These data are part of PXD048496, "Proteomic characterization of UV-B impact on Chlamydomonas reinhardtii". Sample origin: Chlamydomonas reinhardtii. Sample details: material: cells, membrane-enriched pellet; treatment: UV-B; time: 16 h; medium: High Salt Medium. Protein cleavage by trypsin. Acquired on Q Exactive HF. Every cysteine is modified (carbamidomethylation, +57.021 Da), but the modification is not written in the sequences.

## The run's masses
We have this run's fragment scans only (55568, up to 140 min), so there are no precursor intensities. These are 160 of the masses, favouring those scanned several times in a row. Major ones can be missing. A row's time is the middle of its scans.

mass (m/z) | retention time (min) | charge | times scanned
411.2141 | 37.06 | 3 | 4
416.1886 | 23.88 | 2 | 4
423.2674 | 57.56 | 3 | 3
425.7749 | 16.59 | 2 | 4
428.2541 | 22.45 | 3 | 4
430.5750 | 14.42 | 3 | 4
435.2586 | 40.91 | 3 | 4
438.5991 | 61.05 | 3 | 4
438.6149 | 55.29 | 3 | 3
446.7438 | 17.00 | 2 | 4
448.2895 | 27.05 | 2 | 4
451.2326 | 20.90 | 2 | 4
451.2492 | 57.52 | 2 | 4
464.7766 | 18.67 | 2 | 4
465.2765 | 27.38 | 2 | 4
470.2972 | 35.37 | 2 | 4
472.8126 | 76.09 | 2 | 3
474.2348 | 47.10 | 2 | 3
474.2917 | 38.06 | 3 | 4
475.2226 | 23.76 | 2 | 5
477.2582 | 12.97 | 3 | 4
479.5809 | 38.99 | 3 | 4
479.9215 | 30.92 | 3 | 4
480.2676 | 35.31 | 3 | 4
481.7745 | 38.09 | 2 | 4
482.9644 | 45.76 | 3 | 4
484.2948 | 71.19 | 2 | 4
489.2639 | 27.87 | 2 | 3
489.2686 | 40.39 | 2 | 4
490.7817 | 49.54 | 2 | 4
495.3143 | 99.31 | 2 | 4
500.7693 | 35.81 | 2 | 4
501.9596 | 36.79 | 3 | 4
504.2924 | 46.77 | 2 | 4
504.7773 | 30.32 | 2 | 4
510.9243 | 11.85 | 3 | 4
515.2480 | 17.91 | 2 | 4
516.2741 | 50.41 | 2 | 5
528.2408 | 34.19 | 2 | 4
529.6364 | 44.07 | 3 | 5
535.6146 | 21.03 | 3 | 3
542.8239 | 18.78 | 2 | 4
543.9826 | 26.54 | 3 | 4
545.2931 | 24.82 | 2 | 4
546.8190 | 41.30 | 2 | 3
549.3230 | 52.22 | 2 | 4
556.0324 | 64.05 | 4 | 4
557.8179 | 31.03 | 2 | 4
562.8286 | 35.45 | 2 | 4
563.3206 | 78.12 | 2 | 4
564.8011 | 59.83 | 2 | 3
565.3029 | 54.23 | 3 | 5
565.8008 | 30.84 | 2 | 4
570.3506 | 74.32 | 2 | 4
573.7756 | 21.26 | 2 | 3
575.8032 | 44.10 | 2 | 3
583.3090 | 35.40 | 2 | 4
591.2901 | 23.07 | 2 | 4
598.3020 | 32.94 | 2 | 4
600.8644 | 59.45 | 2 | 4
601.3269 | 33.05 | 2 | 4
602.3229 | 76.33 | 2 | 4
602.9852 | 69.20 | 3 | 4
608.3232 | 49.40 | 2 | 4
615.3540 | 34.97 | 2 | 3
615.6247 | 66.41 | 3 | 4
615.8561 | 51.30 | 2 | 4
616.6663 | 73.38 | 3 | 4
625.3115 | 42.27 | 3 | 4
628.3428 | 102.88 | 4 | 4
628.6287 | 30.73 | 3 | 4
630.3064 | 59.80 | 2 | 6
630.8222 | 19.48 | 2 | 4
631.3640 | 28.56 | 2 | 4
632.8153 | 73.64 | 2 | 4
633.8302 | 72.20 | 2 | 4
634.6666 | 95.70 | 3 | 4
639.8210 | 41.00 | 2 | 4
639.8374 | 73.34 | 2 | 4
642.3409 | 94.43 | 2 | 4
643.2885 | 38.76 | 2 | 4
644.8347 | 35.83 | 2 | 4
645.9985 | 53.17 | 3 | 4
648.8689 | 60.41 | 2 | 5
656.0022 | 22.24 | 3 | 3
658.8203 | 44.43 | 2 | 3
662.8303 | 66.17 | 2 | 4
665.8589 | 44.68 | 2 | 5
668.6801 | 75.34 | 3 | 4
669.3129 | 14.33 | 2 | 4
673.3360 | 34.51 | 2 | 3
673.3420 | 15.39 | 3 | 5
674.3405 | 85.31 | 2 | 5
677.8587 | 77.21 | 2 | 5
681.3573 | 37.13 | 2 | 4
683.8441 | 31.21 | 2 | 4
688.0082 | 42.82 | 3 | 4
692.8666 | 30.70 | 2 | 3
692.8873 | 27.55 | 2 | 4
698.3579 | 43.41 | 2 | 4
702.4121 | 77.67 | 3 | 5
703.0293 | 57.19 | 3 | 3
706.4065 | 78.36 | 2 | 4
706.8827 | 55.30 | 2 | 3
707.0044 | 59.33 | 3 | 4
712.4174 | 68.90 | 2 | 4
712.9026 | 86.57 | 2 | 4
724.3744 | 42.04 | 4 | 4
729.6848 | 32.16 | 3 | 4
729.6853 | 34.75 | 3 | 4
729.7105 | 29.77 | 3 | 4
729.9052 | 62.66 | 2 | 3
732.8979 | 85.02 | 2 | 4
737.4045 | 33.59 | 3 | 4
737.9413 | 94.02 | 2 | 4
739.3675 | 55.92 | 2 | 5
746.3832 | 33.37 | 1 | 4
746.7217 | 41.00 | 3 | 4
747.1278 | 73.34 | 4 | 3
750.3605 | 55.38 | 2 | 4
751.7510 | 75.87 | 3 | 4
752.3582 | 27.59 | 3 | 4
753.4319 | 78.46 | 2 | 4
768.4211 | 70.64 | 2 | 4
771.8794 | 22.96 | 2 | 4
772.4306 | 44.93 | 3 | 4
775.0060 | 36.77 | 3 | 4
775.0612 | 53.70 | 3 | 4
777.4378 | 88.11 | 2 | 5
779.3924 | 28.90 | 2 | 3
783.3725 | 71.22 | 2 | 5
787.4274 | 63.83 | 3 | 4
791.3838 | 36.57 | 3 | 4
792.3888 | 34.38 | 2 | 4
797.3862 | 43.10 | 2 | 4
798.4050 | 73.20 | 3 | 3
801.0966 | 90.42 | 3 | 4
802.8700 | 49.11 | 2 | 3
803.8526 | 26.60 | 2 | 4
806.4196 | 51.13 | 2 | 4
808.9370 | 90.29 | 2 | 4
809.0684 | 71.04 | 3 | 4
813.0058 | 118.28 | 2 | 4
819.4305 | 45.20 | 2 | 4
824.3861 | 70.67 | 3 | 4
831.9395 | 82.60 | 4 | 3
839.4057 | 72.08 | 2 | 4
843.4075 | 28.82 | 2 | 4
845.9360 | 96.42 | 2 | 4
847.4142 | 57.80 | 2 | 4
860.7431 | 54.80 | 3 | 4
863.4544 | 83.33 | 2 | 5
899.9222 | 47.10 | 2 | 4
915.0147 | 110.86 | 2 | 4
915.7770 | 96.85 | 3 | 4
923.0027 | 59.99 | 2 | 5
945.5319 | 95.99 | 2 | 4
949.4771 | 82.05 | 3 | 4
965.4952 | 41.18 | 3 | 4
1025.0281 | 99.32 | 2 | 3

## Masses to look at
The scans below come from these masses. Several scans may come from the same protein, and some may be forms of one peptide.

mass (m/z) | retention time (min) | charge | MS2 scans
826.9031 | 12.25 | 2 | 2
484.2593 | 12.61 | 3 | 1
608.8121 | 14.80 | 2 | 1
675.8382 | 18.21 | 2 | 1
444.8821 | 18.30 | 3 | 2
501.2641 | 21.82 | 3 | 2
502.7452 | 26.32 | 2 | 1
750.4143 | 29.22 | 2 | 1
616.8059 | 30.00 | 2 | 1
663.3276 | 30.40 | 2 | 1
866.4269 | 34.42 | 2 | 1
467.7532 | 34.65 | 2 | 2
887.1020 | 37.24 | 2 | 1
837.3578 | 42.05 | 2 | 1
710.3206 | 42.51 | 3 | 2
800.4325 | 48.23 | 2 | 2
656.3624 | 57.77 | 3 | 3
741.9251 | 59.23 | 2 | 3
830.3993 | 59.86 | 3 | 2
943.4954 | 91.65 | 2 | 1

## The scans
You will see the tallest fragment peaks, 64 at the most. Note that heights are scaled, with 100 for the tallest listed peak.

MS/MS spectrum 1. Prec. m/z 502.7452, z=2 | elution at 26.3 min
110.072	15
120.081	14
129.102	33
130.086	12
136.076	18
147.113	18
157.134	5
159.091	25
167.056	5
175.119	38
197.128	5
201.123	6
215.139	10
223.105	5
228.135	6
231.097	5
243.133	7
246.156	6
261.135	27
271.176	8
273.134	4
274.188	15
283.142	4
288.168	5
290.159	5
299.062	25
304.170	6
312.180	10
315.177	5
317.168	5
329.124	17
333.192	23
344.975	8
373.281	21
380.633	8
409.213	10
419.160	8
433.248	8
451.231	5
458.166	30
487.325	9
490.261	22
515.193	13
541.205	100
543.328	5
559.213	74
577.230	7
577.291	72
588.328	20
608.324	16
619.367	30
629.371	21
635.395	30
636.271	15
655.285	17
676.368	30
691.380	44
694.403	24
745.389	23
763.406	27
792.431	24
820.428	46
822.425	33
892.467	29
Top hit: [Formyl]-YHETIWK, probability 0.90
From: Uncharacterized protein (CHLRE_17g721300v5, A8J6F2)
Peak annotations:
ion	m/z
imm H	110.072
y1-H2O+	129.102
y1-NH3+	130.086
imm Y	136.076
y1+	147.113
imm W	159.091
b2+	329.124
y2+	333.192
b3+	458.166
b4-H2O+	541.205
b4+	559.213
y5+	676.368

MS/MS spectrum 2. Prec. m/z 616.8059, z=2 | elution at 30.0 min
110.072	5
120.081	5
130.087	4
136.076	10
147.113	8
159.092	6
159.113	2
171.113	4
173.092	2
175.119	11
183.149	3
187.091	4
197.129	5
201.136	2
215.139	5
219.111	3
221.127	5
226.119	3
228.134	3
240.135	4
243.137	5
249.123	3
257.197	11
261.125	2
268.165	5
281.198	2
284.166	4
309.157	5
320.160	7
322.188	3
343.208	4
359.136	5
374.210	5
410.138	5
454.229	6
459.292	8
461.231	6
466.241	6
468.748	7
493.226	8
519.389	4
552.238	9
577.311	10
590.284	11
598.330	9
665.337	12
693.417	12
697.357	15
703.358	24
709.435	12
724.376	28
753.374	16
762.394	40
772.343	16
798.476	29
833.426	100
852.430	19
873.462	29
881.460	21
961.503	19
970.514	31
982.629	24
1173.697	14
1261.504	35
Top hit: MMPGLLEGQEK, probability 0.99
From: tyrosine--tRNA ligase (CHLRE_03g145727v5, A0A2K3DVA7)
Peak annotations:
ion	m/z
y1-NH3+	130.087
y1+	147.113
y4+	461.231
y6+	703.358
y8+	873.462
y9+	970.514

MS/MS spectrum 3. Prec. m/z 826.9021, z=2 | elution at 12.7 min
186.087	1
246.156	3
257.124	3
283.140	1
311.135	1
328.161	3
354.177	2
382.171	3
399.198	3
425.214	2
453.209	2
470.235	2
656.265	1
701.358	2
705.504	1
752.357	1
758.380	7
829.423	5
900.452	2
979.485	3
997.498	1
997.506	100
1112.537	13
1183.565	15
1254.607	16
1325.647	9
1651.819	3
Top hit: ANAAAAADPAAGPTAADAR, probability 0.99
From: Importin N-terminal domain-containing protein (CHLRE_13g562450v5, A0A2K3CZ13)
Peak annotations:
ion	m/z
b2+	186.087
y2+	246.156
b3+	257.124
b4-NH3+	311.135
b4+	328.161
b5-NH3+	382.171
b5+	399.198
b6-NH3+	453.209
b6+	470.235
y7+	701.358
y8+	758.380
y9+	829.423
y10+	900.452
y11+	997.506
y12+	1112.537
y13+	1183.565
y14+	1254.607
y15+	1325.647

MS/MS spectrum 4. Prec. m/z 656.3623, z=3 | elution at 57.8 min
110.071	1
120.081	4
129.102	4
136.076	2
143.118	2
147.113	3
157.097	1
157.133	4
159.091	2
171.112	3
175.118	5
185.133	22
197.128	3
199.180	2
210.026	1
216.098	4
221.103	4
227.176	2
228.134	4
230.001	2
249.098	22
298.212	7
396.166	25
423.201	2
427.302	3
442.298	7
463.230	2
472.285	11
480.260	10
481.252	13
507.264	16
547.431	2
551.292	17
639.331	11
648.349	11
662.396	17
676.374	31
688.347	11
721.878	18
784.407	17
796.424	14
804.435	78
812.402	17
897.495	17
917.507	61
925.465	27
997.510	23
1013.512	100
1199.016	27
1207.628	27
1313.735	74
Top hit: ALLVQLTNTPDLHAYAAR, probability 0.90
From: AP-1 complex subunit gamma (CHLRE_16g676650v5, A0A2K3CVC5)
Peak annotations:
ion	m/z
imm H	110.071
imm Y	136.076
a2+	157.133
y1+	175.118
b3+	298.212
y4-NH3+	463.230
y4+	480.260
y9++	507.264
y5+	551.292
y6+	688.347
y13++	721.878
y7-NH3+	784.407
y9+	1013.512

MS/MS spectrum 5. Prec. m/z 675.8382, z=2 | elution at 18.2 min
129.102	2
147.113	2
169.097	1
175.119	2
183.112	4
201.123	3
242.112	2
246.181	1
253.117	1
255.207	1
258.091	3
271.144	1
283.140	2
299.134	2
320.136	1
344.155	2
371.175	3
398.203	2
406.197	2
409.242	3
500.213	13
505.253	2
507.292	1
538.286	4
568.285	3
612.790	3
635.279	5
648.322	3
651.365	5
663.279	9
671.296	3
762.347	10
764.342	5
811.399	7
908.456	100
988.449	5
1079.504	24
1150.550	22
Top hit: VTAGNPCIEYVK, probability 0.99
From: tyrosine--tRNA ligase (CHLRE_03g145727v5, A0A2K3DVA7)
Peak annotations:
ion	m/z
y1-H2O+	129.102
y1+	147.113
b2-H2O+	183.112
b2+	201.123
y2+	246.181
PC internal	258.091
TAGN internal	344.155
PCI internal	371.175
y6++	406.197
y3+	409.242
PCIE internal	500.213
y4+	538.286
y5+	651.365
PCIEY internal	663.279
PCIEYV internal	762.347
y6+	811.399
y7+	908.456
y9+	1079.504
y10+	1150.550

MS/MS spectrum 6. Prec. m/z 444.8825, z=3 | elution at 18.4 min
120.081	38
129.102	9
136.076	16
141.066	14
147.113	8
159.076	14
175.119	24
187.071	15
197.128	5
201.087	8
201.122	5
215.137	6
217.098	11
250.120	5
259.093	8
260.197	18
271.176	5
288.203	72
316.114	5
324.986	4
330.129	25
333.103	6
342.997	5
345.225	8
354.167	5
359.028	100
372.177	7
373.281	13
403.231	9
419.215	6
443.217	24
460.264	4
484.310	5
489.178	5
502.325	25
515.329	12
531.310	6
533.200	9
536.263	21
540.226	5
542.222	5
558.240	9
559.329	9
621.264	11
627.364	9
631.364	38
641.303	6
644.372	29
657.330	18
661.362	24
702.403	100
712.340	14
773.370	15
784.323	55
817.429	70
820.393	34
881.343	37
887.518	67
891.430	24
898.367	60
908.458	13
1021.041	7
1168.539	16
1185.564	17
Top hit: FNYAYDRDLR, probability 0.99
From: Uncharacterized protein (CHLRE_17g721300v5, A8J6F2)
Peak annotations:
ion	m/z
imm F	120.081
imm Y	136.076
y1+	175.119
y2-NH3+	271.176
y2+	288.203
y3+	403.231
y6++	419.215
y8++	536.263
y4+	559.329
y5-NH3+	657.330
y6-NH3+	820.393
y7-NH3+	891.430
y7+	908.458
y9-NH3+	1168.539
y9+	1185.564

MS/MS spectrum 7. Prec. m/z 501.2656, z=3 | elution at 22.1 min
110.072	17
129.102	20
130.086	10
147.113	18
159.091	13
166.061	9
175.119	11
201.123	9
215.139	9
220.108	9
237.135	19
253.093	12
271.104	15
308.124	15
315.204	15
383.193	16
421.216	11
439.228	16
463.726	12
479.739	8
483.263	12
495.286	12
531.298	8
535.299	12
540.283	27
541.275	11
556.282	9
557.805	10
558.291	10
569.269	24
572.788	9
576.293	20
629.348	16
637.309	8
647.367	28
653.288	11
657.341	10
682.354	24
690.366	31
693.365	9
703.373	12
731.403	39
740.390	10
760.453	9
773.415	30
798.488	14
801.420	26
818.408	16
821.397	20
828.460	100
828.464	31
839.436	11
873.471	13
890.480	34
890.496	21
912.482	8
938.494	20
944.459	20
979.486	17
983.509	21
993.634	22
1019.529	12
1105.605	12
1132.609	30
Top hit: [Formyl]-NQVLESLHHTPAK, probability 0.85
From: Uncharacterized protein (CHLRE_17g721300v5, A8J6F2)
Peak annotations:
ion	m/z
imm H	110.072
y1-H2O+	129.102
y1-NH3+	130.086
y1+	147.113
y2-NH3+	201.123
b2-H2O+	253.093
b2+	271.104
y3+	315.204
b4+	483.263
y5-H2O+	535.299
y10-H2O++	557.805
y10-NH3++	558.291
y6+	690.366
y8-NH3+	873.471
y8+	890.480
y9+	1019.529
y10+	1132.609

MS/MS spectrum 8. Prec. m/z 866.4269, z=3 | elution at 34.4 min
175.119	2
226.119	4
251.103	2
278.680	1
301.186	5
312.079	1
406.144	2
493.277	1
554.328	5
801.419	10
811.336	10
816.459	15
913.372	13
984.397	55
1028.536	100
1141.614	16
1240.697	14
Top hit: SESHESGAGAAPQFVIPDADKEVVR as its M+1 isotope, probability 0.90
From: Importin N-terminal domain-containing protein (CHLRE_13g562450v5, A0A2K3CZ13)
Peak annotations:
ion	m/z
y1+	175.119
PQ internal	226.119
y7+	816.459
b10+	913.372
b11+	984.397
y9+	1028.536
y10+	1141.614
y11+	1240.697

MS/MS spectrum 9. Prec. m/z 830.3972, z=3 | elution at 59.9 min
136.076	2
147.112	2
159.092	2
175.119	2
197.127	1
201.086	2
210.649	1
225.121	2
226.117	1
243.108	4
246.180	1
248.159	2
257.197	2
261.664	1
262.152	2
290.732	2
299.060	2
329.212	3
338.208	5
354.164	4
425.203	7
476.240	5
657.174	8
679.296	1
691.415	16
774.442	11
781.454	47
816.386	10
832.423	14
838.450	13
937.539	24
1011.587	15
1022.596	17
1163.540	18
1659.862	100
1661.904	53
Top hit: GGQASGSKDEWNSYAIM[Oxidation]GGFALVK, probability 0.60
From: ATP synthase epsilon chain, chloroplastic (atpE, P07891), if the peptide is right
Peak annotations:
ion	m/z
imm Y	136.076
y1+	147.112
imm W	159.092
b3+	243.108
y2+	246.180
y7+	691.415
y8+	838.450

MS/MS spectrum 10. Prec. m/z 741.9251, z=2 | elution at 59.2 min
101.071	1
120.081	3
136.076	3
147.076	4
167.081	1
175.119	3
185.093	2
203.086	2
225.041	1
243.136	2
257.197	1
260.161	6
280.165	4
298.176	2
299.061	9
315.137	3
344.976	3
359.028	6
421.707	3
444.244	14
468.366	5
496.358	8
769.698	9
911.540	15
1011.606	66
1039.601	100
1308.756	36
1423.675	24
Top hit: RLLIWQTQPSLQ, probability 0.90
From: Uncharacterized protein (CHLRE_17g721300v5, A8J6F2)
Peak annotations:
ion	m/z
imm Q	101.071
y1+	147.076
PS-H2O internal	167.081
PS internal	185.093
y2-NH3+	243.136
y2+	260.161
PSL-H2O internal	280.165
PSL internal	298.176
y4+	444.244
a4+	468.366
b4+	496.358
b7+	911.540
a8+	1011.606
b8+	1039.601

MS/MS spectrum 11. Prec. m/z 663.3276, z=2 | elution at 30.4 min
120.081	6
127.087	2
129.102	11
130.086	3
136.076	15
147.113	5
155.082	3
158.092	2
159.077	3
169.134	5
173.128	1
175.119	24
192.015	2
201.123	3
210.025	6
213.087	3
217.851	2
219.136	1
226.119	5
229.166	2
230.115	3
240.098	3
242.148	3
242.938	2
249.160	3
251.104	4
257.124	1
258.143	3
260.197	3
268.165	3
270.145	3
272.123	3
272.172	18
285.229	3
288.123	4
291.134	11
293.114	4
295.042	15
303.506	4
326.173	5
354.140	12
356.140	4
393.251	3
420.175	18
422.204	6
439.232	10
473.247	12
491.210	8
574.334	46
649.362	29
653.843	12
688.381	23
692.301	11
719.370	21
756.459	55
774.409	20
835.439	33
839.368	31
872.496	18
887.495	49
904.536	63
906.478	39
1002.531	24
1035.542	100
Top hit: [Formyl]-VYEAFNPSSKR, probability 0.90
From: Uncharacterized protein (CHLRE_17g721300v5, A8J6F2)
Peak annotations:
ion	m/z
imm F	120.081
imm Y	136.076
y1-NH3+	158.092
y1+	175.119
PSS internal	272.123
b2+	291.134
b3+	420.175
b4+	491.210
y5+	574.334
y6+	688.381
y7+	835.439
y8+	906.478
y9+	1035.542

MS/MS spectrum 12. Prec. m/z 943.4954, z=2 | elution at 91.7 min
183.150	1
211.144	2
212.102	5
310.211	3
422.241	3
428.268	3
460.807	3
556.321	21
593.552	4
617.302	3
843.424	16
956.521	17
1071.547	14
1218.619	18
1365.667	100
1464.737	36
Top hit: PNPIVFFDITADGAPVGR, probability 0.99
From: Peptidyl-prolyl cis-trans isomerase (CHLRE_01g002300v5, A8JD64)
Peak annotations:
ion	m/z
PI-CO internal	183.150
PI internal	211.144
b2+	212.102
PIV internal	310.211
b4+	422.241
y4+	428.268
y6+	556.321
y9+	843.424
y10+	956.521
y11+	1071.547
y12+	1218.619
y13+	1365.667
y14+	1464.737

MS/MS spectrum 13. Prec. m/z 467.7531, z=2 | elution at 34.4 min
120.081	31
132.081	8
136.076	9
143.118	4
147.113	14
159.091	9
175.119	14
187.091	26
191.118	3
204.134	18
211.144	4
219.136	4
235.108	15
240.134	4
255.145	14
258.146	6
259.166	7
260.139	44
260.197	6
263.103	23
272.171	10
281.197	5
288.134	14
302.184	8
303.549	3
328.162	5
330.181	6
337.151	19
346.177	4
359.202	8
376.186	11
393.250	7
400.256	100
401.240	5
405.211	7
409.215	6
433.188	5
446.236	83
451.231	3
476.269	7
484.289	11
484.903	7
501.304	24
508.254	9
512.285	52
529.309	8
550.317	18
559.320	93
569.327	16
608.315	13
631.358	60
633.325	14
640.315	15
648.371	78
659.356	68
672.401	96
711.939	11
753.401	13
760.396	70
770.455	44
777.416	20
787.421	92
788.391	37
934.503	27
Top hit: FDLLSSPR, probability 0.99
From: Uncharacterized protein (CHLRE_17g721450v5, A0A2K3CQA5)
Peak annotations:
ion	m/z
imm F	120.081
y1+	175.119
a2+	235.108
y2-NH3+	255.145
b2+	263.103
y2+	272.171
y3+	359.202
b3+	376.186
LLSS internal	401.240
y4+	446.236
y5+	559.320
y6+	672.401
b7+	760.396
y7+	787.421
prec+	934.503

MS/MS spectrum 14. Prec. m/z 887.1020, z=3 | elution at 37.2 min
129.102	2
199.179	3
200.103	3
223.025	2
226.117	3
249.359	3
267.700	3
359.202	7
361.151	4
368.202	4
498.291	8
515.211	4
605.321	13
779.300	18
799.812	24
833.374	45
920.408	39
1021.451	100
Top hit: LINYTPQQGPINEAVTSSNASDSPR, probability 0.60
From: Uncharacterized protein (CHLRE_17g721450v5, A0A2K3CQA5), if the peptide is right
Peak annotations:
ion	m/z
a2+	199.179
PQ internal	226.117
y3+	359.202
b5+	605.321
y8+	833.374
y9+	920.408
y10+	1021.451

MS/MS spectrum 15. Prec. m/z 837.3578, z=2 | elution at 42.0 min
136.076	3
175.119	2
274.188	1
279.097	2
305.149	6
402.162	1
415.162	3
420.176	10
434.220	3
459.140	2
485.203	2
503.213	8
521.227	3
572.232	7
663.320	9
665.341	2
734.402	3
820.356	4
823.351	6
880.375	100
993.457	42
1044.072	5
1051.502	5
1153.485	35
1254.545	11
Top hit: [Formyl]-IYDTCIGCTQCVR, probability 0.85
From: Photosystem I iron-sulfur center (psaC, Q00914)
Peak annotations:
ion	m/z
imm Y	136.076
y1+	175.119
y2+	274.188
YD internal	279.097
b2+	305.149
b3-H2O+	402.162
b3+	420.176
y3+	434.220
b4-H2O+	503.213
b4+	521.227
y5+	663.320
y6+	823.351
y7+	880.375
y8+	993.457
y9+	1153.485
y10+	1254.545

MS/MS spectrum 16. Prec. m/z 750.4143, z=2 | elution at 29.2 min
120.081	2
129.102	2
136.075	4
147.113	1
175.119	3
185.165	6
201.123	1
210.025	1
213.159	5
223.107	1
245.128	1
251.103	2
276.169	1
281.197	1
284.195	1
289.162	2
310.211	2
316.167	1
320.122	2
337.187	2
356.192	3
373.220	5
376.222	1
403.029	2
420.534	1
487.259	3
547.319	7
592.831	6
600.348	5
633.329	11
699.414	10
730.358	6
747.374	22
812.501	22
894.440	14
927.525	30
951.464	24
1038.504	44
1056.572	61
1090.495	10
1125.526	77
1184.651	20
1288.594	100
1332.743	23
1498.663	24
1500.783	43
Top hit: APFKEDIVLNPTR, probability 0.99
From: Regulator of chromosome condensation (CHLRE_17g742200v5, A8JEA7)
Peak annotations:
ion	m/z
imm F	120.081
y1+	175.119
y2+	276.169
b3+	316.167
y3-NH3+	356.192
y3+	373.220
y4+	487.259
y10++	592.831
y5+	600.348
y6+	699.414
y7+	812.501
y8+	927.525
y9+	1056.572
y10+	1184.651
Likely co-fragmented peptide: LVYSSGFNSGSLGGR (2+, m/z 750.87): b2+ 213.159, y3+ 289.162, b3+ 376.222, y7+ 633.329, y8+ 747.374, y9+ 894.440, y10+ 951.464, y11+ 1038.504, y12+ 1125.526, y13+ 1288.594

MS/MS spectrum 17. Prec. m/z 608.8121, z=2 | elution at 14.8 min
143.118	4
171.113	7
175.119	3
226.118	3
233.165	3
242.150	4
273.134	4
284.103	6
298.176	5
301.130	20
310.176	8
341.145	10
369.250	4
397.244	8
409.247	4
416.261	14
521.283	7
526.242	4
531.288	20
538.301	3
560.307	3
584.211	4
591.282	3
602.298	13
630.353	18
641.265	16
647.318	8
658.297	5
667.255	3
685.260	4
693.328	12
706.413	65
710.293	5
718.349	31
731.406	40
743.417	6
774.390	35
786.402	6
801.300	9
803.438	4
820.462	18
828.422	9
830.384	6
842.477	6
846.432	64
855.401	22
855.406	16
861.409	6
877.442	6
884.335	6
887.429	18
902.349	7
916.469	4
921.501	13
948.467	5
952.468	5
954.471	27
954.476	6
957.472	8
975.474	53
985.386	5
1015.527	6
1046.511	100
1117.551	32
Top hit: VAAEDTVDAGIR, probability 0.99
From: Importin N-terminal domain-containing protein (CHLRE_13g562450v5, A0A2K3CZ13)
Peak annotations:
ion	m/z
a2+	143.118
b2+	171.113
y1+	175.119
b3+	242.150
y4+	416.261
y5+	531.288
y6+	630.353
y7+	731.406
y8-H2O+	828.422
y8+	846.432
y9-H2O+	957.472
y9+	975.474
y10+	1046.511
y11+	1117.551

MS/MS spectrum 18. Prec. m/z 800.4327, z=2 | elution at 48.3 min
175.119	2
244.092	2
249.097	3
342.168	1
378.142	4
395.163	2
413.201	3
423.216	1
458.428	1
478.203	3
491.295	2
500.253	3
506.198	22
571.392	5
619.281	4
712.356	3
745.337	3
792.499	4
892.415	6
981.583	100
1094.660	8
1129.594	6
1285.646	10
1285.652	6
Top hit: [Gln->pyro-Glu]-QHEQLPGQAVQLLR, probability 0.90
From: Importin N-terminal domain-containing protein (CHLRE_13g562450v5, A0A2K3CZ13)
Peak annotations:
ion	m/z
y1+	175.119
b2+	249.097
b3+	378.142
a4+	478.203
y9++	491.295
b4+	506.198
b5+	619.281
y9+	981.583
y10+	1094.660

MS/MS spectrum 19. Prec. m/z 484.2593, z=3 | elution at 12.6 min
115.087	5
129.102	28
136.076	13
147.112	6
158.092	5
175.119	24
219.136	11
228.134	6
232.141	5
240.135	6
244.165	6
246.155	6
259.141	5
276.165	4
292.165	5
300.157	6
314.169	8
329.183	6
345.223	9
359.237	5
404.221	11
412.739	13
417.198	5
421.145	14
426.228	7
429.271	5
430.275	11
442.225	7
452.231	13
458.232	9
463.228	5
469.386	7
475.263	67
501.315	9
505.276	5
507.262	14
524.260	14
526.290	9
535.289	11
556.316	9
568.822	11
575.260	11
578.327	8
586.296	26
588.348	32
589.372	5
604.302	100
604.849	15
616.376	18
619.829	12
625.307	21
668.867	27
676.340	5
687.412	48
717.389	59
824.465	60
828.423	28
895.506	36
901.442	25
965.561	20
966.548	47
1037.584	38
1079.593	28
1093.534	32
Top hit: YKTNVQLEAQTR, probability 0.99
From: AP-1 complex subunit gamma (CHLRE_16g676650v5, A0A2K3CVC5)
Peak annotations:
ion	m/z
imm Y	136.076
y1-NH3+	158.092
y1+	175.119
y2-NH3+	259.141
y2+	276.165
b2+	292.165
LEA internal	314.169
y3+	404.221
y4-NH3+	458.232
y4+	475.263
b4+	507.262
y5-H2O+	586.296
y5+	604.302
y6+	717.389
y7-NH3+	828.423

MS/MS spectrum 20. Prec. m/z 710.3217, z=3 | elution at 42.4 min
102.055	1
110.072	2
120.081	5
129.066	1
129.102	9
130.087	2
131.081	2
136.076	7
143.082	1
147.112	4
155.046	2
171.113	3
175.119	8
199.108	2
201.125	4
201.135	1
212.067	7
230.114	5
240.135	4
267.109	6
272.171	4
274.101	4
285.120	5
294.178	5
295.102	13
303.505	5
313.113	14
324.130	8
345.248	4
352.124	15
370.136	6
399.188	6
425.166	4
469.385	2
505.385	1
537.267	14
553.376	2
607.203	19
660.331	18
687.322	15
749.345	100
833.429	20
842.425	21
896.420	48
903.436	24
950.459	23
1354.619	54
Top hit: GN[Ammonia-loss]GTGGESIYGEKFPDENFK, probability 0.70
From: Peptidyl-prolyl cis-trans isomerase (CHLRE_01g002300v5, A8JD64), if the peptide is right
Peak annotations:
ion	m/z
imm E	102.055
imm F	120.081
y1-H2O+	129.102
y1-NH3+	130.087
imm Y	136.076
y1+	147.112
b2+	155.046
SI internal	201.125
b3+	212.067
GES internal	274.101
a4+	285.120
y2+	294.178
b4-H2O+	295.102
b4+	313.113
b5-H2O+	352.124
b5+	370.136
y4+	537.267
y11++	687.322
y6+	749.345
y7+	896.420

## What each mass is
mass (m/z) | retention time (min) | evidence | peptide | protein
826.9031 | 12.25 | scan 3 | ANAAAAADPAAGPTAADAR | Importin N-terminal domain-containing protein (A0A2K3CZ13)
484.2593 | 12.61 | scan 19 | YKTNVQLEAQTR | AP-1 complex subunit gamma (A0A2K3CVC5)
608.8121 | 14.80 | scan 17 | VAAEDTVDAGIR | Importin N-terminal domain-containing protein (A0A2K3CZ13)
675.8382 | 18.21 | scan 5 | VTAGNPCIEYVK | tyrosine--tRNA ligase (A0A2K3DVA7)
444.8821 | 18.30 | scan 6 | FNYAYDRDLR | Uncharacterized protein (A8J6F2)
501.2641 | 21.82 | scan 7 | [Formyl]-NQVLESLHHTPAK | Uncharacterized protein (A8J6F2)
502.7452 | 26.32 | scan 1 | [Formyl]-YHETIWK | Uncharacterized protein (A8J6F2)
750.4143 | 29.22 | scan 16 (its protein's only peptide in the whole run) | APFKEDIVLNPTR | Regulator of chromosome condensation (A8JEA7) (rests on one peptide)
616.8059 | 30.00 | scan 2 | MMPGLLEGQEK | tyrosine--tRNA ligase (A0A2K3DVA7)
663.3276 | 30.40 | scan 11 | [Formyl]-VYEAFNPSSKR | Uncharacterized protein (A8J6F2)
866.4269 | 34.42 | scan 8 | SESHESGAGAAPQFVIPDADKEVVR as its M+1 isotope | Importin N-terminal domain-containing protein (A0A2K3CZ13)
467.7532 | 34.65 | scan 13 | FDLLSSPR | Uncharacterized protein (A0A2K3CQA5)
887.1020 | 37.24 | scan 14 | LINYTPQQGPINEAVTSSNASDSPR (uncertain) | Uncharacterized protein (A0A2K3CQA5), if the peptide is right
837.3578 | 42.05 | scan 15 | [Formyl]-IYDTCIGCTQCVR | psaC
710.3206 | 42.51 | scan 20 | GN[Ammonia-loss]GTGGESIYGEKFPDENFK (uncertain) | Peptidyl-prolyl cis-trans isomerase (A8JD64), if the peptide is right
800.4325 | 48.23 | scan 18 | [Gln->pyro-Glu]-QHEQLPGQAVQLLR | Importin N-terminal domain-containing protein (A0A2K3CZ13)
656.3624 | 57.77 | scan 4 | ALLVQLTNTPDLHAYAAR | AP-1 complex subunit gamma (A0A2K3CVC5)
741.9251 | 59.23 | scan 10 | RLLIWQTQPSLQ | Uncharacterized protein (A8J6F2)
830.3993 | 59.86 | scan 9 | GGQASGSKDEWNSYAIM[Oxidation]GGFALVK (uncertain) | atpE, if the peptide is right
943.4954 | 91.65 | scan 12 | PNPIVFFDITADGAPVGR | Peptidyl-prolyl cis-trans isomerase (A8JD64)

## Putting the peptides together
- Scans 1, 6, 7, 10 and 11: 5 peptides of Uncharacterized protein (CHLRE_17g721300v5, A8J6F2). These scans cover residues 51-67, 74-86 and 102-123 of its 123 residues.
- Scans 2 and 5: 2 peptides of tyrosine--tRNA ligase (CHLRE_03g145727v5, A0A2K3DVA7). These scans cover residues 252-262 and 294-305 of its 388 residues.
- Scans 3, 8, 17 and 18: 4 peptides of Importin N-terminal domain-containing protein (CHLRE_13g562450v5, A0A2K3CZ13). These scans cover residues 30-55, 73-97 and 432-450 of its 1042 residues.
- Scans 4 and 19: 2 peptides of AP-1 complex subunit gamma (CHLRE_16g676650v5, A0A2K3CVC5). These scans cover residues 439-456 and 556-567 of its 876 residues.